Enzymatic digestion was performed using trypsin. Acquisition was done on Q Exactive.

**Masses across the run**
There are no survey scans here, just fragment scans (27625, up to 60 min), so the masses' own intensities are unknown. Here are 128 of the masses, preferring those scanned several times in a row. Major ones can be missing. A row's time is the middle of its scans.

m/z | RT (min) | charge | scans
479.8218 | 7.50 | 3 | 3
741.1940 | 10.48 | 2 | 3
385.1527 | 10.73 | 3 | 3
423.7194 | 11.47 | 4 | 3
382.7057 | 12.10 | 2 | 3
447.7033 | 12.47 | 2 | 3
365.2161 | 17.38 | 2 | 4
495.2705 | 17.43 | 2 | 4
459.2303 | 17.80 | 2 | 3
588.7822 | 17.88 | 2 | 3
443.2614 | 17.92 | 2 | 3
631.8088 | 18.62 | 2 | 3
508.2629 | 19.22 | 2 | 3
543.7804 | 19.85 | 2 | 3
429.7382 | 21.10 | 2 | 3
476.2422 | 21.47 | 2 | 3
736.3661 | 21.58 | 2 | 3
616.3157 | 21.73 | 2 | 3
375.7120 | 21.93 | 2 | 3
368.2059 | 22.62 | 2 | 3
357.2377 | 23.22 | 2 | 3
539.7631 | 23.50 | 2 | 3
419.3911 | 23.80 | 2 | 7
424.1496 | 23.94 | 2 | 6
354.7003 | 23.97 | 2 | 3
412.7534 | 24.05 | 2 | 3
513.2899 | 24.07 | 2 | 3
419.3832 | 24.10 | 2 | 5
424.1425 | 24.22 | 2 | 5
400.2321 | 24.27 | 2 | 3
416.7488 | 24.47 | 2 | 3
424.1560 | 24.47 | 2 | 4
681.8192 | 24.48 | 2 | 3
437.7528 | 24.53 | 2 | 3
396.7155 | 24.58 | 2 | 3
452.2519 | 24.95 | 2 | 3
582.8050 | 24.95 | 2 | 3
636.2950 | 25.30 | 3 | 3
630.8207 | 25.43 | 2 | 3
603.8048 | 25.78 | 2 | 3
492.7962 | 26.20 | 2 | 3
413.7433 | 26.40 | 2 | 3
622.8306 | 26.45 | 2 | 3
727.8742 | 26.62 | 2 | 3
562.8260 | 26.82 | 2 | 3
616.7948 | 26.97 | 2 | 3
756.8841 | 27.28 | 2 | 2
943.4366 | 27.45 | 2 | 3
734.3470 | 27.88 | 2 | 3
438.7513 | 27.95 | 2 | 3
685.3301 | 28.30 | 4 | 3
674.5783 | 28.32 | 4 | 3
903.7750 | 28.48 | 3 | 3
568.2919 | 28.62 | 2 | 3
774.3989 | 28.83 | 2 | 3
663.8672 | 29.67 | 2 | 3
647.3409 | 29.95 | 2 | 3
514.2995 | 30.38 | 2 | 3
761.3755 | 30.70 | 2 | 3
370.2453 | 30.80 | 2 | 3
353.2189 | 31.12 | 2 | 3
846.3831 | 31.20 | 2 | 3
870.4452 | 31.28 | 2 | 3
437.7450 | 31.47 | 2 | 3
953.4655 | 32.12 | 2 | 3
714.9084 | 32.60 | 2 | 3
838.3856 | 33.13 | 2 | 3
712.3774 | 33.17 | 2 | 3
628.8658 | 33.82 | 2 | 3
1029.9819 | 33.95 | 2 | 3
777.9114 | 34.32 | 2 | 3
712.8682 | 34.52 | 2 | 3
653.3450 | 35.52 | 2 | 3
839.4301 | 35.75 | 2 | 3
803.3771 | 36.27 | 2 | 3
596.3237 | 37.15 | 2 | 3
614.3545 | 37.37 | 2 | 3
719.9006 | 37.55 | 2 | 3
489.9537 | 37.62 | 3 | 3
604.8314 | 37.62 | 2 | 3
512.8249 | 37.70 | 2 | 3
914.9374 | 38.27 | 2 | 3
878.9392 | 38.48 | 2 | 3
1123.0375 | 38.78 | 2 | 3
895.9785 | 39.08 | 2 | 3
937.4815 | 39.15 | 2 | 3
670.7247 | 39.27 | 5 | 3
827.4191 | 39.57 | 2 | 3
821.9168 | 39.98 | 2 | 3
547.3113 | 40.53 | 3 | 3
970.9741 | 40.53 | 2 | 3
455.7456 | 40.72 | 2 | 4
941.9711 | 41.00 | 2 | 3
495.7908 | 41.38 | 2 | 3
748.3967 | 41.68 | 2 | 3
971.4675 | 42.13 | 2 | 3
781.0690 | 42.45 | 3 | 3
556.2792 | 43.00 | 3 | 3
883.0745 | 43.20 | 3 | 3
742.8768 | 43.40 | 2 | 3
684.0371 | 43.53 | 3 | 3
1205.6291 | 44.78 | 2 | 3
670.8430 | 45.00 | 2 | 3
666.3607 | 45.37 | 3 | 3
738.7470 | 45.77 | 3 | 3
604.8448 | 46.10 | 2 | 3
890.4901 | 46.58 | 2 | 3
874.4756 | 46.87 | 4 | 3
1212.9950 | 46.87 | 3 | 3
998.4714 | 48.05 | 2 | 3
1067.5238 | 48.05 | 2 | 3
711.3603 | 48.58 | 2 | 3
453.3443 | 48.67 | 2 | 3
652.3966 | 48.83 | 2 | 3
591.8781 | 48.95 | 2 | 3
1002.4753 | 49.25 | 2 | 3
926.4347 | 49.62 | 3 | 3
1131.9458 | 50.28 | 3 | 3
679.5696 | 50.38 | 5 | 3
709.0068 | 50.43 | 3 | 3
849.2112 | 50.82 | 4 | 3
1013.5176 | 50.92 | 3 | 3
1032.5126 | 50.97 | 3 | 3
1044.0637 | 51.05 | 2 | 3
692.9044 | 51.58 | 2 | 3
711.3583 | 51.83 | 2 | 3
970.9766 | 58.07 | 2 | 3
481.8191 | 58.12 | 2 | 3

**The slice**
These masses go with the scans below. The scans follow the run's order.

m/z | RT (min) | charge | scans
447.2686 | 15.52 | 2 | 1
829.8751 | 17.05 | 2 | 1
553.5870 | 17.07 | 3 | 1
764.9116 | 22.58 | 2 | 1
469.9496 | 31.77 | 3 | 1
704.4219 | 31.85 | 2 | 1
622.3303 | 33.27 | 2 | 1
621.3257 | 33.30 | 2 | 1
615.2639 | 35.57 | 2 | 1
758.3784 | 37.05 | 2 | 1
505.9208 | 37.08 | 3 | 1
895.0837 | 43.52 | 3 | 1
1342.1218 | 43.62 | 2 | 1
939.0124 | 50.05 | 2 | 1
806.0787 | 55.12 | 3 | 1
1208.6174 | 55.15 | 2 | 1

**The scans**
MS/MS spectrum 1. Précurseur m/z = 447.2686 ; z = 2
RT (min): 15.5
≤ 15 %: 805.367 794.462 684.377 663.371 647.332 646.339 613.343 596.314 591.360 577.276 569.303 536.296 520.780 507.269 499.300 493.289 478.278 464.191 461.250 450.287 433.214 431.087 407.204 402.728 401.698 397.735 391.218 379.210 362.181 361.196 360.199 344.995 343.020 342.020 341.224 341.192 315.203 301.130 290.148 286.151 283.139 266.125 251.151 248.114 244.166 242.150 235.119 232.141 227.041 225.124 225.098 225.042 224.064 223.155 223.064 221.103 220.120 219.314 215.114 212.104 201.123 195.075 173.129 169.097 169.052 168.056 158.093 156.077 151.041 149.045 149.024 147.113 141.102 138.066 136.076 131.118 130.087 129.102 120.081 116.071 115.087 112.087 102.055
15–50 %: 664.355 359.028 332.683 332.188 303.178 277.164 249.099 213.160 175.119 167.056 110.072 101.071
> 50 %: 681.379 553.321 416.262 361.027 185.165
Proposed peptide: VIQHIAGR [confident, 99%]
Annotation: 101.071 imm Q; 110.072 imm H; 112.087 imm R-NH3; 158.093 y1-NH3; 175.119 y1; 185.165 a2; 213.160 b2; 215.114 y2-NH3; 223.155 int(HI-CO); 232.141 y2; 242.150 int(IQ); 251.151 int(HI); 266.125 int(QH); 277.164 y5++; 286.151 y3-NH3; 303.178 y3; 332.683 y6-NH3++; 341.192 y6++; 379.210 int(IQH); 397.735 y7++; 416.262 y4; 461.250 b4-NH3; 478.278 b4; 536.296 y5-NH3; 553.321 y5; 591.360 b5; 664.355 y6-NH3; 681.379 y6; 794.462 y7

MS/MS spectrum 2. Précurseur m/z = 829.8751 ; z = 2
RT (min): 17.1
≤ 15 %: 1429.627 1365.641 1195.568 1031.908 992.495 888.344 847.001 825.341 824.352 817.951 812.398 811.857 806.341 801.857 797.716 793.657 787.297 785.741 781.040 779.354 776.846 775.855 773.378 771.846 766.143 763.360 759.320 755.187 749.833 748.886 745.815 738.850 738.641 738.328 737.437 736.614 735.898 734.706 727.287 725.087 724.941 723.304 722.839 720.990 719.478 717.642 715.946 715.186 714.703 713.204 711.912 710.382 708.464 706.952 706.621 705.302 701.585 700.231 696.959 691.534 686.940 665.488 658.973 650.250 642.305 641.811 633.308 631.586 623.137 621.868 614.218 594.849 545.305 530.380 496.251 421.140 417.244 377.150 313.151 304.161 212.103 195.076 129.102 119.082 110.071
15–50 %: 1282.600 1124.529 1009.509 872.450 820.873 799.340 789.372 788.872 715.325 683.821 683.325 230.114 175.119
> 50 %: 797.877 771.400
Proposed peptide: TQM(ox)SADHTPEQIER [confident, 99%]
Annotation: 110.071 imm H; 175.119 y1; 212.103 b2-H2O; 230.114 b2; 304.161 y2; 313.151 b3-CH4SO; 377.150 b3; 417.244 y3; 421.140 int(M(ox)SAD); 496.251 y8-H2O++; 545.305 y4; 641.811 y11++; 650.250 b6; 683.325 y12-CH4SO++; 683.821 y12-CH4SO++ 13C; 715.325 y12++; 723.304 b7-CH4SO; 771.400 y6; 779.354 y13++; 787.297 b7; 797.877 precursor-CH4SO++; 820.873 precursor-H2O++; 824.352 b8-CH4SO; 872.450 y7; 888.344 b8; 992.495 y8-NH3; 1009.509 y8; 1124.529 y9; 1195.568 y10; 1282.600 y11; 1365.641 y12-CH4SO; 1429.627 y12

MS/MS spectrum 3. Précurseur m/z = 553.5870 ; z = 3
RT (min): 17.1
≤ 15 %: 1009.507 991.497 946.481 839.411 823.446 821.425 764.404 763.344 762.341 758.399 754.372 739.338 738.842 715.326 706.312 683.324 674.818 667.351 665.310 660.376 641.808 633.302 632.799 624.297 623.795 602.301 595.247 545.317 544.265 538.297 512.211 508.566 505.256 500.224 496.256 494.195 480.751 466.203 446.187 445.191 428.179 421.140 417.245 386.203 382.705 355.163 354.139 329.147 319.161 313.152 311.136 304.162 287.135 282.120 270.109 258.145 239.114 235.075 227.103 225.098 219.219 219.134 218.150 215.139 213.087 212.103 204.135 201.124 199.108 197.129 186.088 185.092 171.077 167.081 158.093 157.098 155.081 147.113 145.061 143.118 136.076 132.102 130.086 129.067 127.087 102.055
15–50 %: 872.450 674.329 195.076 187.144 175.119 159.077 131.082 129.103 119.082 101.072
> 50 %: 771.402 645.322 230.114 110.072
Same neutral mass as scan 2, at another charge and at about the same time. The peaks in common include scan 2's y1, y2, y3, y6, y7, y8, y11++ and y12++.
Proposed peptide: TQM(ox)SADHTPEQIER [confident, 99%]
Annotation: 101.072 imm Q; 102.055 imm E; 110.072 imm H; 158.093 y1-NH3; 175.119 y1; 212.103 b2-H2O; 213.087 b2-NH3; 230.114 b2; 287.135 y2-NH3; 304.162 y2; 313.152 b3-CH4SO; 354.139 int(DHT); 355.163 int(PEQ); 386.203 y6++; 417.245 y3; 421.140 int(M(ox)SAD); 496.256 y8-H2O++; 505.256 y8++; 632.799 y11-H2O++; 633.302 y11-H2O++ 13C; 641.808 y11++; 683.324 y12-CH4SO++; 706.312 y12-H2O++; 715.326 y12++; 754.372 y6-NH3; 771.402 y6; 872.450 y7; 991.497 y8-H2O; 1009.507 y8

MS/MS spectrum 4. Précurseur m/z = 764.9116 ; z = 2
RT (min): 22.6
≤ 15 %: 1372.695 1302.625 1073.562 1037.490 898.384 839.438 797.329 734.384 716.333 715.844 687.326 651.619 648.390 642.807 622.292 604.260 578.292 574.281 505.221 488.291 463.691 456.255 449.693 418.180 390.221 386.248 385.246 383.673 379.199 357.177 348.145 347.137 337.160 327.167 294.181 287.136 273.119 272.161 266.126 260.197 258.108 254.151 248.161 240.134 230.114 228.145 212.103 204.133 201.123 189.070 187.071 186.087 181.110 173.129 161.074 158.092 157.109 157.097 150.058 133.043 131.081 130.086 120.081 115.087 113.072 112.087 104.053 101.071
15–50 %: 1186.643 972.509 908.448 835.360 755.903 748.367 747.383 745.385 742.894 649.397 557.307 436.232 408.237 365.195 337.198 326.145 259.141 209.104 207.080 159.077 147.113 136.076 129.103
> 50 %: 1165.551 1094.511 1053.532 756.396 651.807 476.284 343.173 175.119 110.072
Proposed peptide: RADITPANVDTVTR [confident, 99%]
Annotation: 112.087 imm R-NH3; 157.109 y1-H2O; 158.092 y1-NH3; 175.119 y1; 228.145 b2; 259.141 y2-NH3; 326.145 b3-NH3; 343.173 b3; 456.255 b4; 476.284 y4; 557.307 b5; 574.281 y5-NH3; 755.903 precursor-H2O++; 756.396 precursor-NH3++; 839.438 b8; 972.509 y9; 1053.532 b10; 1073.562 y10; 1186.643 y11; 1372.695 y13

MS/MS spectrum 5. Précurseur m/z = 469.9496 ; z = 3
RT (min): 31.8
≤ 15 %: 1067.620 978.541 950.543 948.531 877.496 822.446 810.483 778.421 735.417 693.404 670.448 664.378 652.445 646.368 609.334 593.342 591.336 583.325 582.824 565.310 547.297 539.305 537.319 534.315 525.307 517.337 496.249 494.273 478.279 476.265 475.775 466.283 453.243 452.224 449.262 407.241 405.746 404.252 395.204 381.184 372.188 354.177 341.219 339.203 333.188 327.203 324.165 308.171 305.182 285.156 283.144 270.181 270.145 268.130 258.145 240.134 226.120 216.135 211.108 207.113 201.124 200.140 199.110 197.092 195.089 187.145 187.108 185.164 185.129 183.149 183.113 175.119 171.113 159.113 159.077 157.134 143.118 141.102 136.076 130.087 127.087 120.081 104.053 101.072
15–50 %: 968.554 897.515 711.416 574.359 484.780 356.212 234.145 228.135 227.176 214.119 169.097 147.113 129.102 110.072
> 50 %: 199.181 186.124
Proposed peptide: IINVASVHGLVASK [confident, 99%]
Annotation: 110.072 imm H; 129.102 y1-H2O; 130.087 y1-NH3; 143.118 int(VA-CO); 147.113 y1; 159.077 int(AS); 159.113 int(SV-CO); 169.097 int(SV-H2O); 171.113 int(VA); 186.124 int(NV-CO); 187.108 int(SV); 195.089 int(HG); 199.181 a2; 200.140 int(IN-CO); 214.119 int(NV); 216.135 y2-H2O; 227.176 b2; 228.135 int(IN); 234.145 y2; 240.134 int(VAS-H2O); 258.145 int(VAS); 270.181 int(GLV); 285.156 int(NVA); 305.182 y3; 308.171 int(HGL); 324.165 int(SVH); 327.203 int(INV); 341.219 b3; 356.212 y7++; 372.188 int(NVAS); 395.204 int(ASVH); 404.252 y4; 405.746 y8++; 407.241 int(VHGL); 449.262 y9++; 475.775 y10-H2O++; 476.265 y10-NH3++; 484.780 y10++; 517.337 y5; 525.307 y11-H2O++; 534.315 y11++; 574.359 y6; 582.824 y12-NH3++; 583.325 y12-NH3++ 13C; 591.336 y12++; 693.404 y7-H2O; 711.416 y7; 810.483 y8; 897.515 y9; 950.543 y10-H2O; 968.554 y10; 1067.620 y11

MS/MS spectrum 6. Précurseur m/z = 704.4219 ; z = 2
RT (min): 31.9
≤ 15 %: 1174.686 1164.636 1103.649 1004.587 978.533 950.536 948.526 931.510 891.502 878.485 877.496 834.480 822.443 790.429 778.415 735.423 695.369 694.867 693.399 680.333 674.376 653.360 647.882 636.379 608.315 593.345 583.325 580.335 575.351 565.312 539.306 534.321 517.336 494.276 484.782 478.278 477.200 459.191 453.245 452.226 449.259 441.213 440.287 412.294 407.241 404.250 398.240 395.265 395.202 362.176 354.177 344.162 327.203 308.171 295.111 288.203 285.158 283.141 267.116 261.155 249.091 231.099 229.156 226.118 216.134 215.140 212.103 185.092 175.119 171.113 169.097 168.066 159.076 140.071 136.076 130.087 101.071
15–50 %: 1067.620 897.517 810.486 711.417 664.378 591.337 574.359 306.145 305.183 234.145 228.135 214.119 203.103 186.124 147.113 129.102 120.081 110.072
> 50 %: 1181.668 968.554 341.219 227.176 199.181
Same neutral mass as scan 5, at another charge and at about the same time. Shared peaks include scan 5's y8, y9, y9++, y10, y10++, y11, y11++ and y12++.
Proposed peptide: IINVASVHGLVASK [confident, 99%]
Annotation: 110.072 imm H; 129.102 y1-H2O; 130.087 y1-NH3; 147.113 y1; 159.076 int(AS); 171.113 int(VA); 186.124 int(NV-CO); 199.181 a2; 214.119 int(NV); 216.134 y2-H2O; 227.176 b2; 228.135 int(IN); 234.145 y2; 285.158 int(NVA); 305.183 y3; 308.171 int(HGL); 327.203 int(INV); 341.219 b3; 395.202 int(ASVH); 398.240 int(INVA); 404.250 y4; 407.241 int(VHGL); 412.294 a4; 440.287 b4; 449.259 y9++; 484.782 y10++; 517.336 y5; 534.321 y11++; 574.359 y6; 591.337 y12++; 647.882 y13++; 693.399 y7-H2O; 711.417 y7; 810.486 y8; 834.480 b8; 891.502 b9; 897.517 y9; 950.536 y10-H2O; 968.554 y10; 1004.587 b10; 1067.620 y11; 1103.649 b11; 1164.636 y12-NH3; 1174.686 b12; 1181.668 y12

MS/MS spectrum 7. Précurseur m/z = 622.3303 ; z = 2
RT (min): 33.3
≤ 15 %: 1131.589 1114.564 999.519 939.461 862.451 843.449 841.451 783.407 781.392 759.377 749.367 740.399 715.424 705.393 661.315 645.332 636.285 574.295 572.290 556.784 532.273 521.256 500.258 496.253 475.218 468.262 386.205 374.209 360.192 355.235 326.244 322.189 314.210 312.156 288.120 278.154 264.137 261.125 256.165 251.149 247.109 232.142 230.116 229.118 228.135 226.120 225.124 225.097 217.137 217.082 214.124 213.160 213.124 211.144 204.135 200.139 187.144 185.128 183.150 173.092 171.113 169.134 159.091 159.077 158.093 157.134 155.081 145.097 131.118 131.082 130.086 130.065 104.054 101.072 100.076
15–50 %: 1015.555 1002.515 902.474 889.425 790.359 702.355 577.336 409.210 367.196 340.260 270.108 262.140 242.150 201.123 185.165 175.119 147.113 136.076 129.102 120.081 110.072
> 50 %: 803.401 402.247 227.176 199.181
Proposed peptide: ATDLTYPLYGK selected as M+2 [confident, 99%]
Annotation: 129.102 y1-H2O; 130.086 y1-NH3; 136.076 imm Y; 145.097 a2; 147.113 y1; 155.081 b2-H2O; 173.092 b2; 204.135 y2; 270.108 b3-H2O; 288.120 b3; 367.196 y3; 577.336 y5; 740.399 y6; 841.451 y7

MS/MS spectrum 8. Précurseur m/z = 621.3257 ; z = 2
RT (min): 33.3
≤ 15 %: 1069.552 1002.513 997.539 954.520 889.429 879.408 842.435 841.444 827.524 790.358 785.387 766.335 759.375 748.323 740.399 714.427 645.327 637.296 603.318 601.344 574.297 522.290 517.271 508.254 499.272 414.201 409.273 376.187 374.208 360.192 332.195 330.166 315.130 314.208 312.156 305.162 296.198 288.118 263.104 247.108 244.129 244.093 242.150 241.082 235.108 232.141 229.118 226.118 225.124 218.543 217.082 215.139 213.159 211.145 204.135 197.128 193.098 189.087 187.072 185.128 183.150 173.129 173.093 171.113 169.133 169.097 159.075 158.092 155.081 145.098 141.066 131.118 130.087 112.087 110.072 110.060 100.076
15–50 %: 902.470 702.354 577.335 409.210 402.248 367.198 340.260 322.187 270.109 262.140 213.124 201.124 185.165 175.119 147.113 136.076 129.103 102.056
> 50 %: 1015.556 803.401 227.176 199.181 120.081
Proposed peptide: ATDLTYPLYGK [confident, 99%]
Annotation: 129.103 y1-H2O; 130.087 y1-NH3; 136.076 imm Y; 145.098 a2; 147.113 y1; 155.081 b2-H2O; 173.093 b2; 204.135 y2; 270.109 b3-H2O; 288.118 b3; 367.198 y3; 577.335 y5; 740.399 y6; 841.444 y7; 954.520 y8; 1069.552 y9

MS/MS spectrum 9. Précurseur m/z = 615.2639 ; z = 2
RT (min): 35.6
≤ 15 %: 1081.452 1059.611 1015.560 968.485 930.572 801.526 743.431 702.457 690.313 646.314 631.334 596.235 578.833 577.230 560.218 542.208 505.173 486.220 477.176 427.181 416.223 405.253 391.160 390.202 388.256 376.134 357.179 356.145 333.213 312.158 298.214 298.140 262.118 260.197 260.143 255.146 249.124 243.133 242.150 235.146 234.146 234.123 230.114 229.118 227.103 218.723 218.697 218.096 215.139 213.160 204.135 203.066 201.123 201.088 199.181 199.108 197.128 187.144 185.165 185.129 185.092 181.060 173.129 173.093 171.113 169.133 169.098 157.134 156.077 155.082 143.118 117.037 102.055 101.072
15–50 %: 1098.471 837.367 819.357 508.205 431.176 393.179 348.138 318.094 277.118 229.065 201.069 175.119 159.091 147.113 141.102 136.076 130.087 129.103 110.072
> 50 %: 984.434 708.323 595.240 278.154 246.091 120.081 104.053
Proposed peptide: MNFELSDDMK [confident, 99%]
Annotation: 102.055 imm E; 104.053 imm M; 120.081 imm F; 129.103 y1-H2O; 130.087 y1-NH3; 147.113 y1; 173.129 int(LS-CO); 201.123 int(LS); 203.066 int(SD); 215.139 int(EL-CO); 218.096 a2; 229.065 b2-NH3; 234.123 int(NF-CO); 243.133 int(EL); 246.091 b2; 249.124 int(FE-CO); 260.143 y2-H2O; 262.118 int(NF); 277.118 int(FE); 278.154 y2; 318.094 int(SDD); 376.134 b3-NH3; 390.202 int(FEL); 391.160 int(NFE); 393.179 y3; 431.176 int(LSDD); 505.173 b4-NH3; 508.205 y4; 577.230 y5-H2O; 595.240 y5; 690.313 y6-H2O; 708.323 y6; 819.357 y7-H2O; 837.367 y7; 984.434 y8; 1081.452 y9-NH3; 1098.471 y9

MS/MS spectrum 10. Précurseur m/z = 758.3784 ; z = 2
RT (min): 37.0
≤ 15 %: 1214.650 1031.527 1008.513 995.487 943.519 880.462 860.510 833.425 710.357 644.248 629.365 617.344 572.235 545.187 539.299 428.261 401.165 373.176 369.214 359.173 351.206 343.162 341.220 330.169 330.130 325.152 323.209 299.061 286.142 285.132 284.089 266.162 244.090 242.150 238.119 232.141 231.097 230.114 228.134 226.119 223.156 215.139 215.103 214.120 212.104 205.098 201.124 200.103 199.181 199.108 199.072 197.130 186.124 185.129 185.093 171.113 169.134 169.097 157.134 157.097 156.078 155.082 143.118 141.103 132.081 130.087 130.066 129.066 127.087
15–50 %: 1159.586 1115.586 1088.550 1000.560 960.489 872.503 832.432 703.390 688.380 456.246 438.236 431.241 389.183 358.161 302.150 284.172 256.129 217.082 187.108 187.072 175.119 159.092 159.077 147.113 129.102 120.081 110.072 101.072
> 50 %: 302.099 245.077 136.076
Proposed peptide: DADVDGALAASVFHK [confident, 99%]
Annotation: 110.072 imm H; 120.081 imm F; 129.102 y1-H2O; 130.087 y1-NH3; 147.113 y1; 159.077 a2; 187.072 b2; 212.104 int(AAS-H2O); 230.114 int(AAS); 242.150 int(GAL); 266.162 y2-H2O; 284.089 b3-H2O; 284.172 y2; 286.142 int(ADV); 302.099 b3; 330.130 int(DVD); 343.162 int(VDGA); 373.176 a4; 401.165 b4; 431.241 y3; 617.344 y5; 644.248 b7; 688.380 y6; 872.503 y8; 1000.560 y10; 1115.586 y11; 1214.650 y12

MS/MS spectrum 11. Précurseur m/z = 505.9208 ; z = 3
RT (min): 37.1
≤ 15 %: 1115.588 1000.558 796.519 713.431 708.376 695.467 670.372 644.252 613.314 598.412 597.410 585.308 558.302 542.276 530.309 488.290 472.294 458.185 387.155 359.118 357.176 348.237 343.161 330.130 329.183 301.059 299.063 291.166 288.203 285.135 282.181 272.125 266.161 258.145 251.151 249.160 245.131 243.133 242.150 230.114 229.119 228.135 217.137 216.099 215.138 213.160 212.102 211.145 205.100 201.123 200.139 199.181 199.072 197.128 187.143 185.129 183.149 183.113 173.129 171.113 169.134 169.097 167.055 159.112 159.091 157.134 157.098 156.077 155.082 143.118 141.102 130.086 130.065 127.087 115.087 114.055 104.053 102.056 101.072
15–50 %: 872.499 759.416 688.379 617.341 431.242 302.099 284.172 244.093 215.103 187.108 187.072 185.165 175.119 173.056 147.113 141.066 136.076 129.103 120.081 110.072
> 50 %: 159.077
The same neutral mass as scan 10, in a different charge state and at about the same time. Recurring here: that scan's y1, y2, y3, y5, y6, y8, y10 and y11.
Proposed peptide: DADVDGALAASVFHK [confident, 99%]
Annotation: 110.072 imm H; 120.081 imm F; 129.103 y1-H2O; 130.086 y1-NH3; 147.113 y1; 157.134 int(AL-CO); 159.077 a2; 159.112 int(SV-CO); 169.097 int(SV-H2O); 173.056 int(DG); 185.129 int(AL); 187.072 b2; 187.108 int(SV); 212.102 int(AAS-H2O); 215.103 int(DV); 230.114 int(AAS); 242.150 int(GAL); 244.093 int(DGA); 258.145 int(ASV); 266.161 y2-H2O; 272.125 int(VDG); 284.172 y2; 285.135 int(FH); 302.099 b3; 329.183 int(AASV); 330.130 int(DVD); 343.161 int(VDGA); 357.176 int(DGAL); 387.155 int(DVDG); 431.242 y3; 530.309 y4; 558.302 y11++; 617.341 y5; 644.252 b7; 670.372 y6-H2O; 688.379 y6; 759.416 y7; 872.499 y8; 1000.558 y10; 1115.588 y11

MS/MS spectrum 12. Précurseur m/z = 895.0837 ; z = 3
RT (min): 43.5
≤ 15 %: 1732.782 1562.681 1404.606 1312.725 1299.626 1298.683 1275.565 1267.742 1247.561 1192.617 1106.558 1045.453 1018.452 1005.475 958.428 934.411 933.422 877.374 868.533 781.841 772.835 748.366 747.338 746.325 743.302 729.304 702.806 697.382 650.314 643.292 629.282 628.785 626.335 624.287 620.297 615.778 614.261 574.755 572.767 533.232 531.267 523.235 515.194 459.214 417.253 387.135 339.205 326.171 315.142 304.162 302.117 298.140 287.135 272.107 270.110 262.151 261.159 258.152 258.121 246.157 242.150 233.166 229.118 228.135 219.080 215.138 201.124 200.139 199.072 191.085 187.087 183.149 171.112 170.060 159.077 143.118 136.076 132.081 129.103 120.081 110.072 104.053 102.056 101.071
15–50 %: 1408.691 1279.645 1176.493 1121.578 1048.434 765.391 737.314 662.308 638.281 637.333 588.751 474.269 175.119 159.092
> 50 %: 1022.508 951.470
Proposed peptide: MSTWRPC(pam)DQVESAVAWQYGIER [confident, 99%]
Annotation: 101.071 imm Q; 102.056 imm E; 104.053 imm M; 136.076 imm Y; 143.118 int(AV-CO); 159.077 int(SA); 159.092 imm W; 171.112 int(AV); 175.119 y1; 191.085 a2; 200.139 int(QV-CO); 201.124 int(VE-CO); 219.080 b2; 228.135 int(QV); 229.118 int(VE); 242.150 int(AVA); 272.107 int(PC(pam)); 287.135 y2-NH3; 302.117 b3-H2O; 304.162 y2; 387.135 int(PC(pam)D); 474.269 y4; 515.194 int(PC(pam)DQ); 531.267 int(STWR); 588.751 b9++; 614.261 int(PC(pam)DQV); 629.282 b10-H2O++; 637.333 y5; 638.281 b10++; 662.308 b5; 702.806 b11++; 737.314 b12-H2O++; 743.302 int(PC(pam)DQVE); 746.325 b12++; 748.366 y6-NH3; 765.391 y6; 772.835 b13-H2O++; 781.841 b13++; 951.470 y7; 1005.475 y8-NH3; 1022.508 y8; 1048.434 b8; 1121.578 y9; 1176.493 b9; 1192.617 y10; 1247.561 a10; 1275.565 b10; 1279.645 y11; 1404.606 b11; 1408.691 y12; 1562.681 b13; 1732.782 b15

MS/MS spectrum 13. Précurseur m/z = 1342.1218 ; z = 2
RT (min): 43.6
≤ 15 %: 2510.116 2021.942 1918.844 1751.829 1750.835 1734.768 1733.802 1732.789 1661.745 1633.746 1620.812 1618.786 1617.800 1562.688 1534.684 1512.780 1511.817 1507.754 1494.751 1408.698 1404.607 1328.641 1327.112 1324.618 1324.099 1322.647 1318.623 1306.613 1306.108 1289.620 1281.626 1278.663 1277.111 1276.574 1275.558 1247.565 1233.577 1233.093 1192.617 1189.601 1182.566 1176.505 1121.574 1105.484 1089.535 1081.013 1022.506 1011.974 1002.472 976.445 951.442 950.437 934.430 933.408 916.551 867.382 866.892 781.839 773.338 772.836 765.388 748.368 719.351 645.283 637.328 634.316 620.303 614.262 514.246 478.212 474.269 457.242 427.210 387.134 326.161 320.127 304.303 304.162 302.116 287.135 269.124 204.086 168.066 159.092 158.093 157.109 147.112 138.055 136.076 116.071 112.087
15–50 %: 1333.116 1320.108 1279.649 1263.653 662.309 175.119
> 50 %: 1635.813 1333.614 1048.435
The same neutral mass as scan 12, at another charge and at about the same time. The peaks in common include that scan's y4, y5, y6, y8, y9, y10, y11 and y12.
Proposed peptide: MSTWRPC(pam)DQVESAVAWQYGIER [confident, 99%]
Annotation: 112.087 imm R-NH3; 136.076 imm Y; 157.109 y1-H2O; 158.093 y1-NH3; 159.092 imm W; 175.119 y1; 287.135 y2-NH3; 302.116 b3-H2O; 304.162 y2; 320.127 b3; 387.134 int(PC(pam)D); 457.242 y4-NH3; 474.269 y4; 478.212 int(WQY); 614.262 int(PC(pam)DQV); 620.303 y5-NH3; 634.316 a5; 637.328 y5; 645.283 b5-NH3; 662.309 b5; 748.368 y6-NH3; 765.388 y6; 772.836 b13-H2O++; 773.338 b13-NH3++; 781.839 b13++; 866.892 b15++; 933.408 b7; 934.430 y7-NH3; 1002.472 y17-H2O++; 1022.506 y8; 1048.435 b8; 1081.013 y18-NH3++; 1089.535 y18++; 1105.484 b18++; 1121.574 y9; 1176.505 b9; 1182.566 y19++; 1192.617 y10; 1233.093 y20++; 1247.565 a10; 1275.558 b10; 1279.649 y11; 1333.116 precursor-H2O++; 1333.614 precursor-NH3++; 1404.607 b11; 1408.698 y12; 1507.754 y13; 1534.684 a13; 1562.688 b13; 1617.800 y14-H2O; 1618.786 y14-NH3; 1633.746 a14; 1635.813 y14; 1661.745 b14; 1732.789 b15; 1733.802 y15-NH3; 1750.835 y15; 1918.844 b16; 2021.942 y17

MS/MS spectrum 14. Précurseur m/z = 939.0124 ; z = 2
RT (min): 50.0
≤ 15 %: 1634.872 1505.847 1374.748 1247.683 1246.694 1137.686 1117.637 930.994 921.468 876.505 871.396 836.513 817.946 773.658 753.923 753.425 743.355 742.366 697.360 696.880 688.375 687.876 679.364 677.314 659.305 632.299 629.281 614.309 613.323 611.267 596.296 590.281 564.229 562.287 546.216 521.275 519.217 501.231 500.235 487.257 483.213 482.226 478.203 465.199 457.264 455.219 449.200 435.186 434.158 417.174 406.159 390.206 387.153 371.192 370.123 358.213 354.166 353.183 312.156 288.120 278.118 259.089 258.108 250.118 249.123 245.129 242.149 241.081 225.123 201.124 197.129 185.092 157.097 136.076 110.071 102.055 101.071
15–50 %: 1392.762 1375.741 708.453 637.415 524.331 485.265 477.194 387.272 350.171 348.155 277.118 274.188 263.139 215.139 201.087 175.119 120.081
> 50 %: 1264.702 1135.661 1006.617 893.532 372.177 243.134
Proposed peptide: LEELQEELGQALHIVR [confident, 99%]
Annotation: 101.071 imm Q; 102.055 imm E; 110.071 imm H; 175.119 y1; 215.139 a2; 225.123 b2-H2O; 242.149 int(LQ); 243.134 b2; 258.108 int(QE); 274.188 y2; 353.183 int(ELQ-H2O); 354.166 b3-H2O; 371.192 int(ELQ); 372.177 b3; 387.153 int(QEE); 387.272 y3; 457.264 a4; 485.265 b4; 500.235 int(EELQ); 524.331 y4; 596.296 b5-NH3; 613.323 b5; 637.415 y5; 687.876 y12-H2O++; 688.375 y12-NH3++; 696.880 y12++; 708.453 y6; 742.366 b6; 753.425 y13++; 753.923 y13++ 13C; 817.946 y14++; 836.513 y7; 876.505 y8-NH3; 893.532 y8; 1006.617 y9; 1135.661 y10; 1246.694 y11-H2O; 1247.683 y11-NH3; 1264.702 y11; 1374.748 y12-H2O; 1375.741 y12-NH3; 1392.762 y12; 1505.847 y13

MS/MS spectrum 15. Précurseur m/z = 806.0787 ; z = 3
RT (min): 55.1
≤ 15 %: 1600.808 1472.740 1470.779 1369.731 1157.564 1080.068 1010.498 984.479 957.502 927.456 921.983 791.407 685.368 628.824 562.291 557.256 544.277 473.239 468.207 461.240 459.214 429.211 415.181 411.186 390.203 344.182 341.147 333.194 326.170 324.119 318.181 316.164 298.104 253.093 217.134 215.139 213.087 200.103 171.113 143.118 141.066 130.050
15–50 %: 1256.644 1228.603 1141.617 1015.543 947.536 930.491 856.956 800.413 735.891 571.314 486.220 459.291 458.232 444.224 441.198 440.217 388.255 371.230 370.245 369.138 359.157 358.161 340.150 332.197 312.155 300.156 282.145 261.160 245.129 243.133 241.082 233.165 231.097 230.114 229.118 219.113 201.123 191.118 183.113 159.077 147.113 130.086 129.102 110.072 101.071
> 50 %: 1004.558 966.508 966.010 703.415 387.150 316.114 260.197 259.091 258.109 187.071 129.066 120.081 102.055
Proposed peptide: AGEEVAFLETIDHGPFPFAQLK [confident, 99%]
Annotation: 101.071 a2; 102.055 imm E; 110.072 imm H; 120.081 imm F; 129.066 b2; 129.102 y1-H2O; 130.086 y1-NH3; 143.118 int(VA-CO); 147.113 y1; 159.077 int(GE-CO); 171.113 int(VA); 187.071 int(GE); 191.118 int(AF-CO); 200.103 int(AQ); 201.123 int(EV-CO); 213.087 int(ET-H2O); 215.139 int(TI); 217.134 int(PF-CO); 219.113 int(AF); 229.118 int(EV); 230.114 a3; 231.097 int(ET); 233.165 int(FL-CO); 241.082 int(EE-H2O); 243.133 int(LE); 245.129 int(PF); 253.093 int(DH); 258.109 b3; 259.091 int(EE); 260.197 y2; 261.160 int(FL); 282.145 int(EVA-H2O); 298.104 int(GEE-H2O); 300.156 int(EVA); 316.114 int(GEE); 316.164 int(PFA); 318.181 int(VAF); 326.170 int(LET-H2O); 332.197 int(AFL); 340.150 int(EEV-H2O); 344.182 int(LET); 358.161 int(EEV); 359.157 a4; 369.138 b4-H2O; 370.245 y3-H2O; 371.230 y3-NH3; 387.150 b4; 388.255 y3; 390.203 int(FLE); 415.181 int(GEEV); 444.224 int(PFAQ); 459.291 y4; 461.240 int(AFLE); 468.207 b5-H2O; 486.220 b5; 557.256 b6; 571.314 y10++; 628.824 y11++; 685.368 y12++; 703.415 y6; 735.891 y13++; 791.407 y14-H2O++; 800.413 y14++; 856.956 y15++; 921.983 y16-NH3++; 930.491 y16++; 947.536 y8; 957.502 y17-NH3++; 966.010 y17++; 966.508 y17++ 13C; 1004.558 y9; 1015.543 y18++; 1080.068 y19++; 1141.617 y10; 1256.644 y11; 1369.731 y12; 1470.779 y13

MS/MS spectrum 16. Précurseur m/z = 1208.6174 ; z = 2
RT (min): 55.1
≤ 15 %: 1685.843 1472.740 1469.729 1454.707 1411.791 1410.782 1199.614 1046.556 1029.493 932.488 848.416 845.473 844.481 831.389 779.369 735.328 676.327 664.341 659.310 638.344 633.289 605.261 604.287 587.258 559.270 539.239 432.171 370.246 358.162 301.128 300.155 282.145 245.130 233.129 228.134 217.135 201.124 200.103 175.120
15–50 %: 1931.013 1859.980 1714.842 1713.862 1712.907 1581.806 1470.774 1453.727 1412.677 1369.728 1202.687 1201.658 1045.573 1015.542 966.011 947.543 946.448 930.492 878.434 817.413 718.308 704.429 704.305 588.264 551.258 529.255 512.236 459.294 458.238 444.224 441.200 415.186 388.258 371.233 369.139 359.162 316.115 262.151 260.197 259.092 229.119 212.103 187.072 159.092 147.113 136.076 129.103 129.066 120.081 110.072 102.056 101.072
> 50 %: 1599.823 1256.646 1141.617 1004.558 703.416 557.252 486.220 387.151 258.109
The same neutral mass as scan 15, at another charge and at about the same time. Recurring here: that scan's y9, y10, y11, y12, y13, y16++, y17++ and y18++.
Proposed peptide: AGEEVAFLETIDHGPFPFAQLK [confident, 99%]
Annotation: 101.072 a2; 102.056 imm E; 110.072 imm H; 120.081 imm F; 129.066 b2; 129.103 y1-H2O; 147.113 y1; 187.072 int(GE); 200.103 int(AQ); 201.124 int(EV-CO); 217.135 int(PF-CO); 229.119 int(EV); 245.130 int(PF); 258.109 b3; 259.092 int(EE); 260.197 y2; 282.145 int(EVA-H2O); 300.155 int(EVA); 316.115 int(GEE); 358.162 int(EEV); 369.139 b4-H2O; 370.246 y3-H2O; 371.233 y3-NH3; 387.151 b4; 388.258 y3; 415.186 int(GEEV); 444.224 int(PFAQ); 459.294 y4; 486.220 b5; 557.252 b6; 703.416 y6; 817.413 b8; 930.492 y16++; 946.448 b9; 947.543 y8; 966.011 y17++; 1004.558 y9; 1015.542 y18++; 1029.493 b10-H2O; 1141.617 y10; 1199.614 precursor-H2O++; 1256.646 y11; 1369.728 y12; 1412.677 b13; 1470.774 y13; 1581.806 y14-H2O; 1599.823 y14; 1712.907 y15; 1859.980 y16; 1931.013 y17

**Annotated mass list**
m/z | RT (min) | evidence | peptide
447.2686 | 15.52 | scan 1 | VIQHIAGR
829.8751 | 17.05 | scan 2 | TQM(ox)SADHTPEQIER
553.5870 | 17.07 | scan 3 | TQM(ox)SADHTPEQIER
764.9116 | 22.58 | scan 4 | RADITPANVDTVTR
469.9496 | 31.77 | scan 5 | IINVASVHGLVASK
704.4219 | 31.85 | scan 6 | IINVASVHGLVASK
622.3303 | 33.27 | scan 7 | ATDLTYPLYGK selected as M+2
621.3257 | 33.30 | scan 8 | ATDLTYPLYGK
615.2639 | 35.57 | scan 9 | MNFELSDDMK
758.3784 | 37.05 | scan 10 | DADVDGALAASVFHK
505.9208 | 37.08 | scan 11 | DADVDGALAASVFHK
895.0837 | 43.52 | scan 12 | MSTWRPC(pam)DQVESAVAWQYGIER
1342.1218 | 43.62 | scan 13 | MSTWRPC(pam)DQVESAVAWQYGIER
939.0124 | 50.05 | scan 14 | LEELQEELGQALHIVR
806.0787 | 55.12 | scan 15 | AGEEVAFLETIDHGPFPFAQLK
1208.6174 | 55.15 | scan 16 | AGEEVAFLETIDHGPFPFAQLK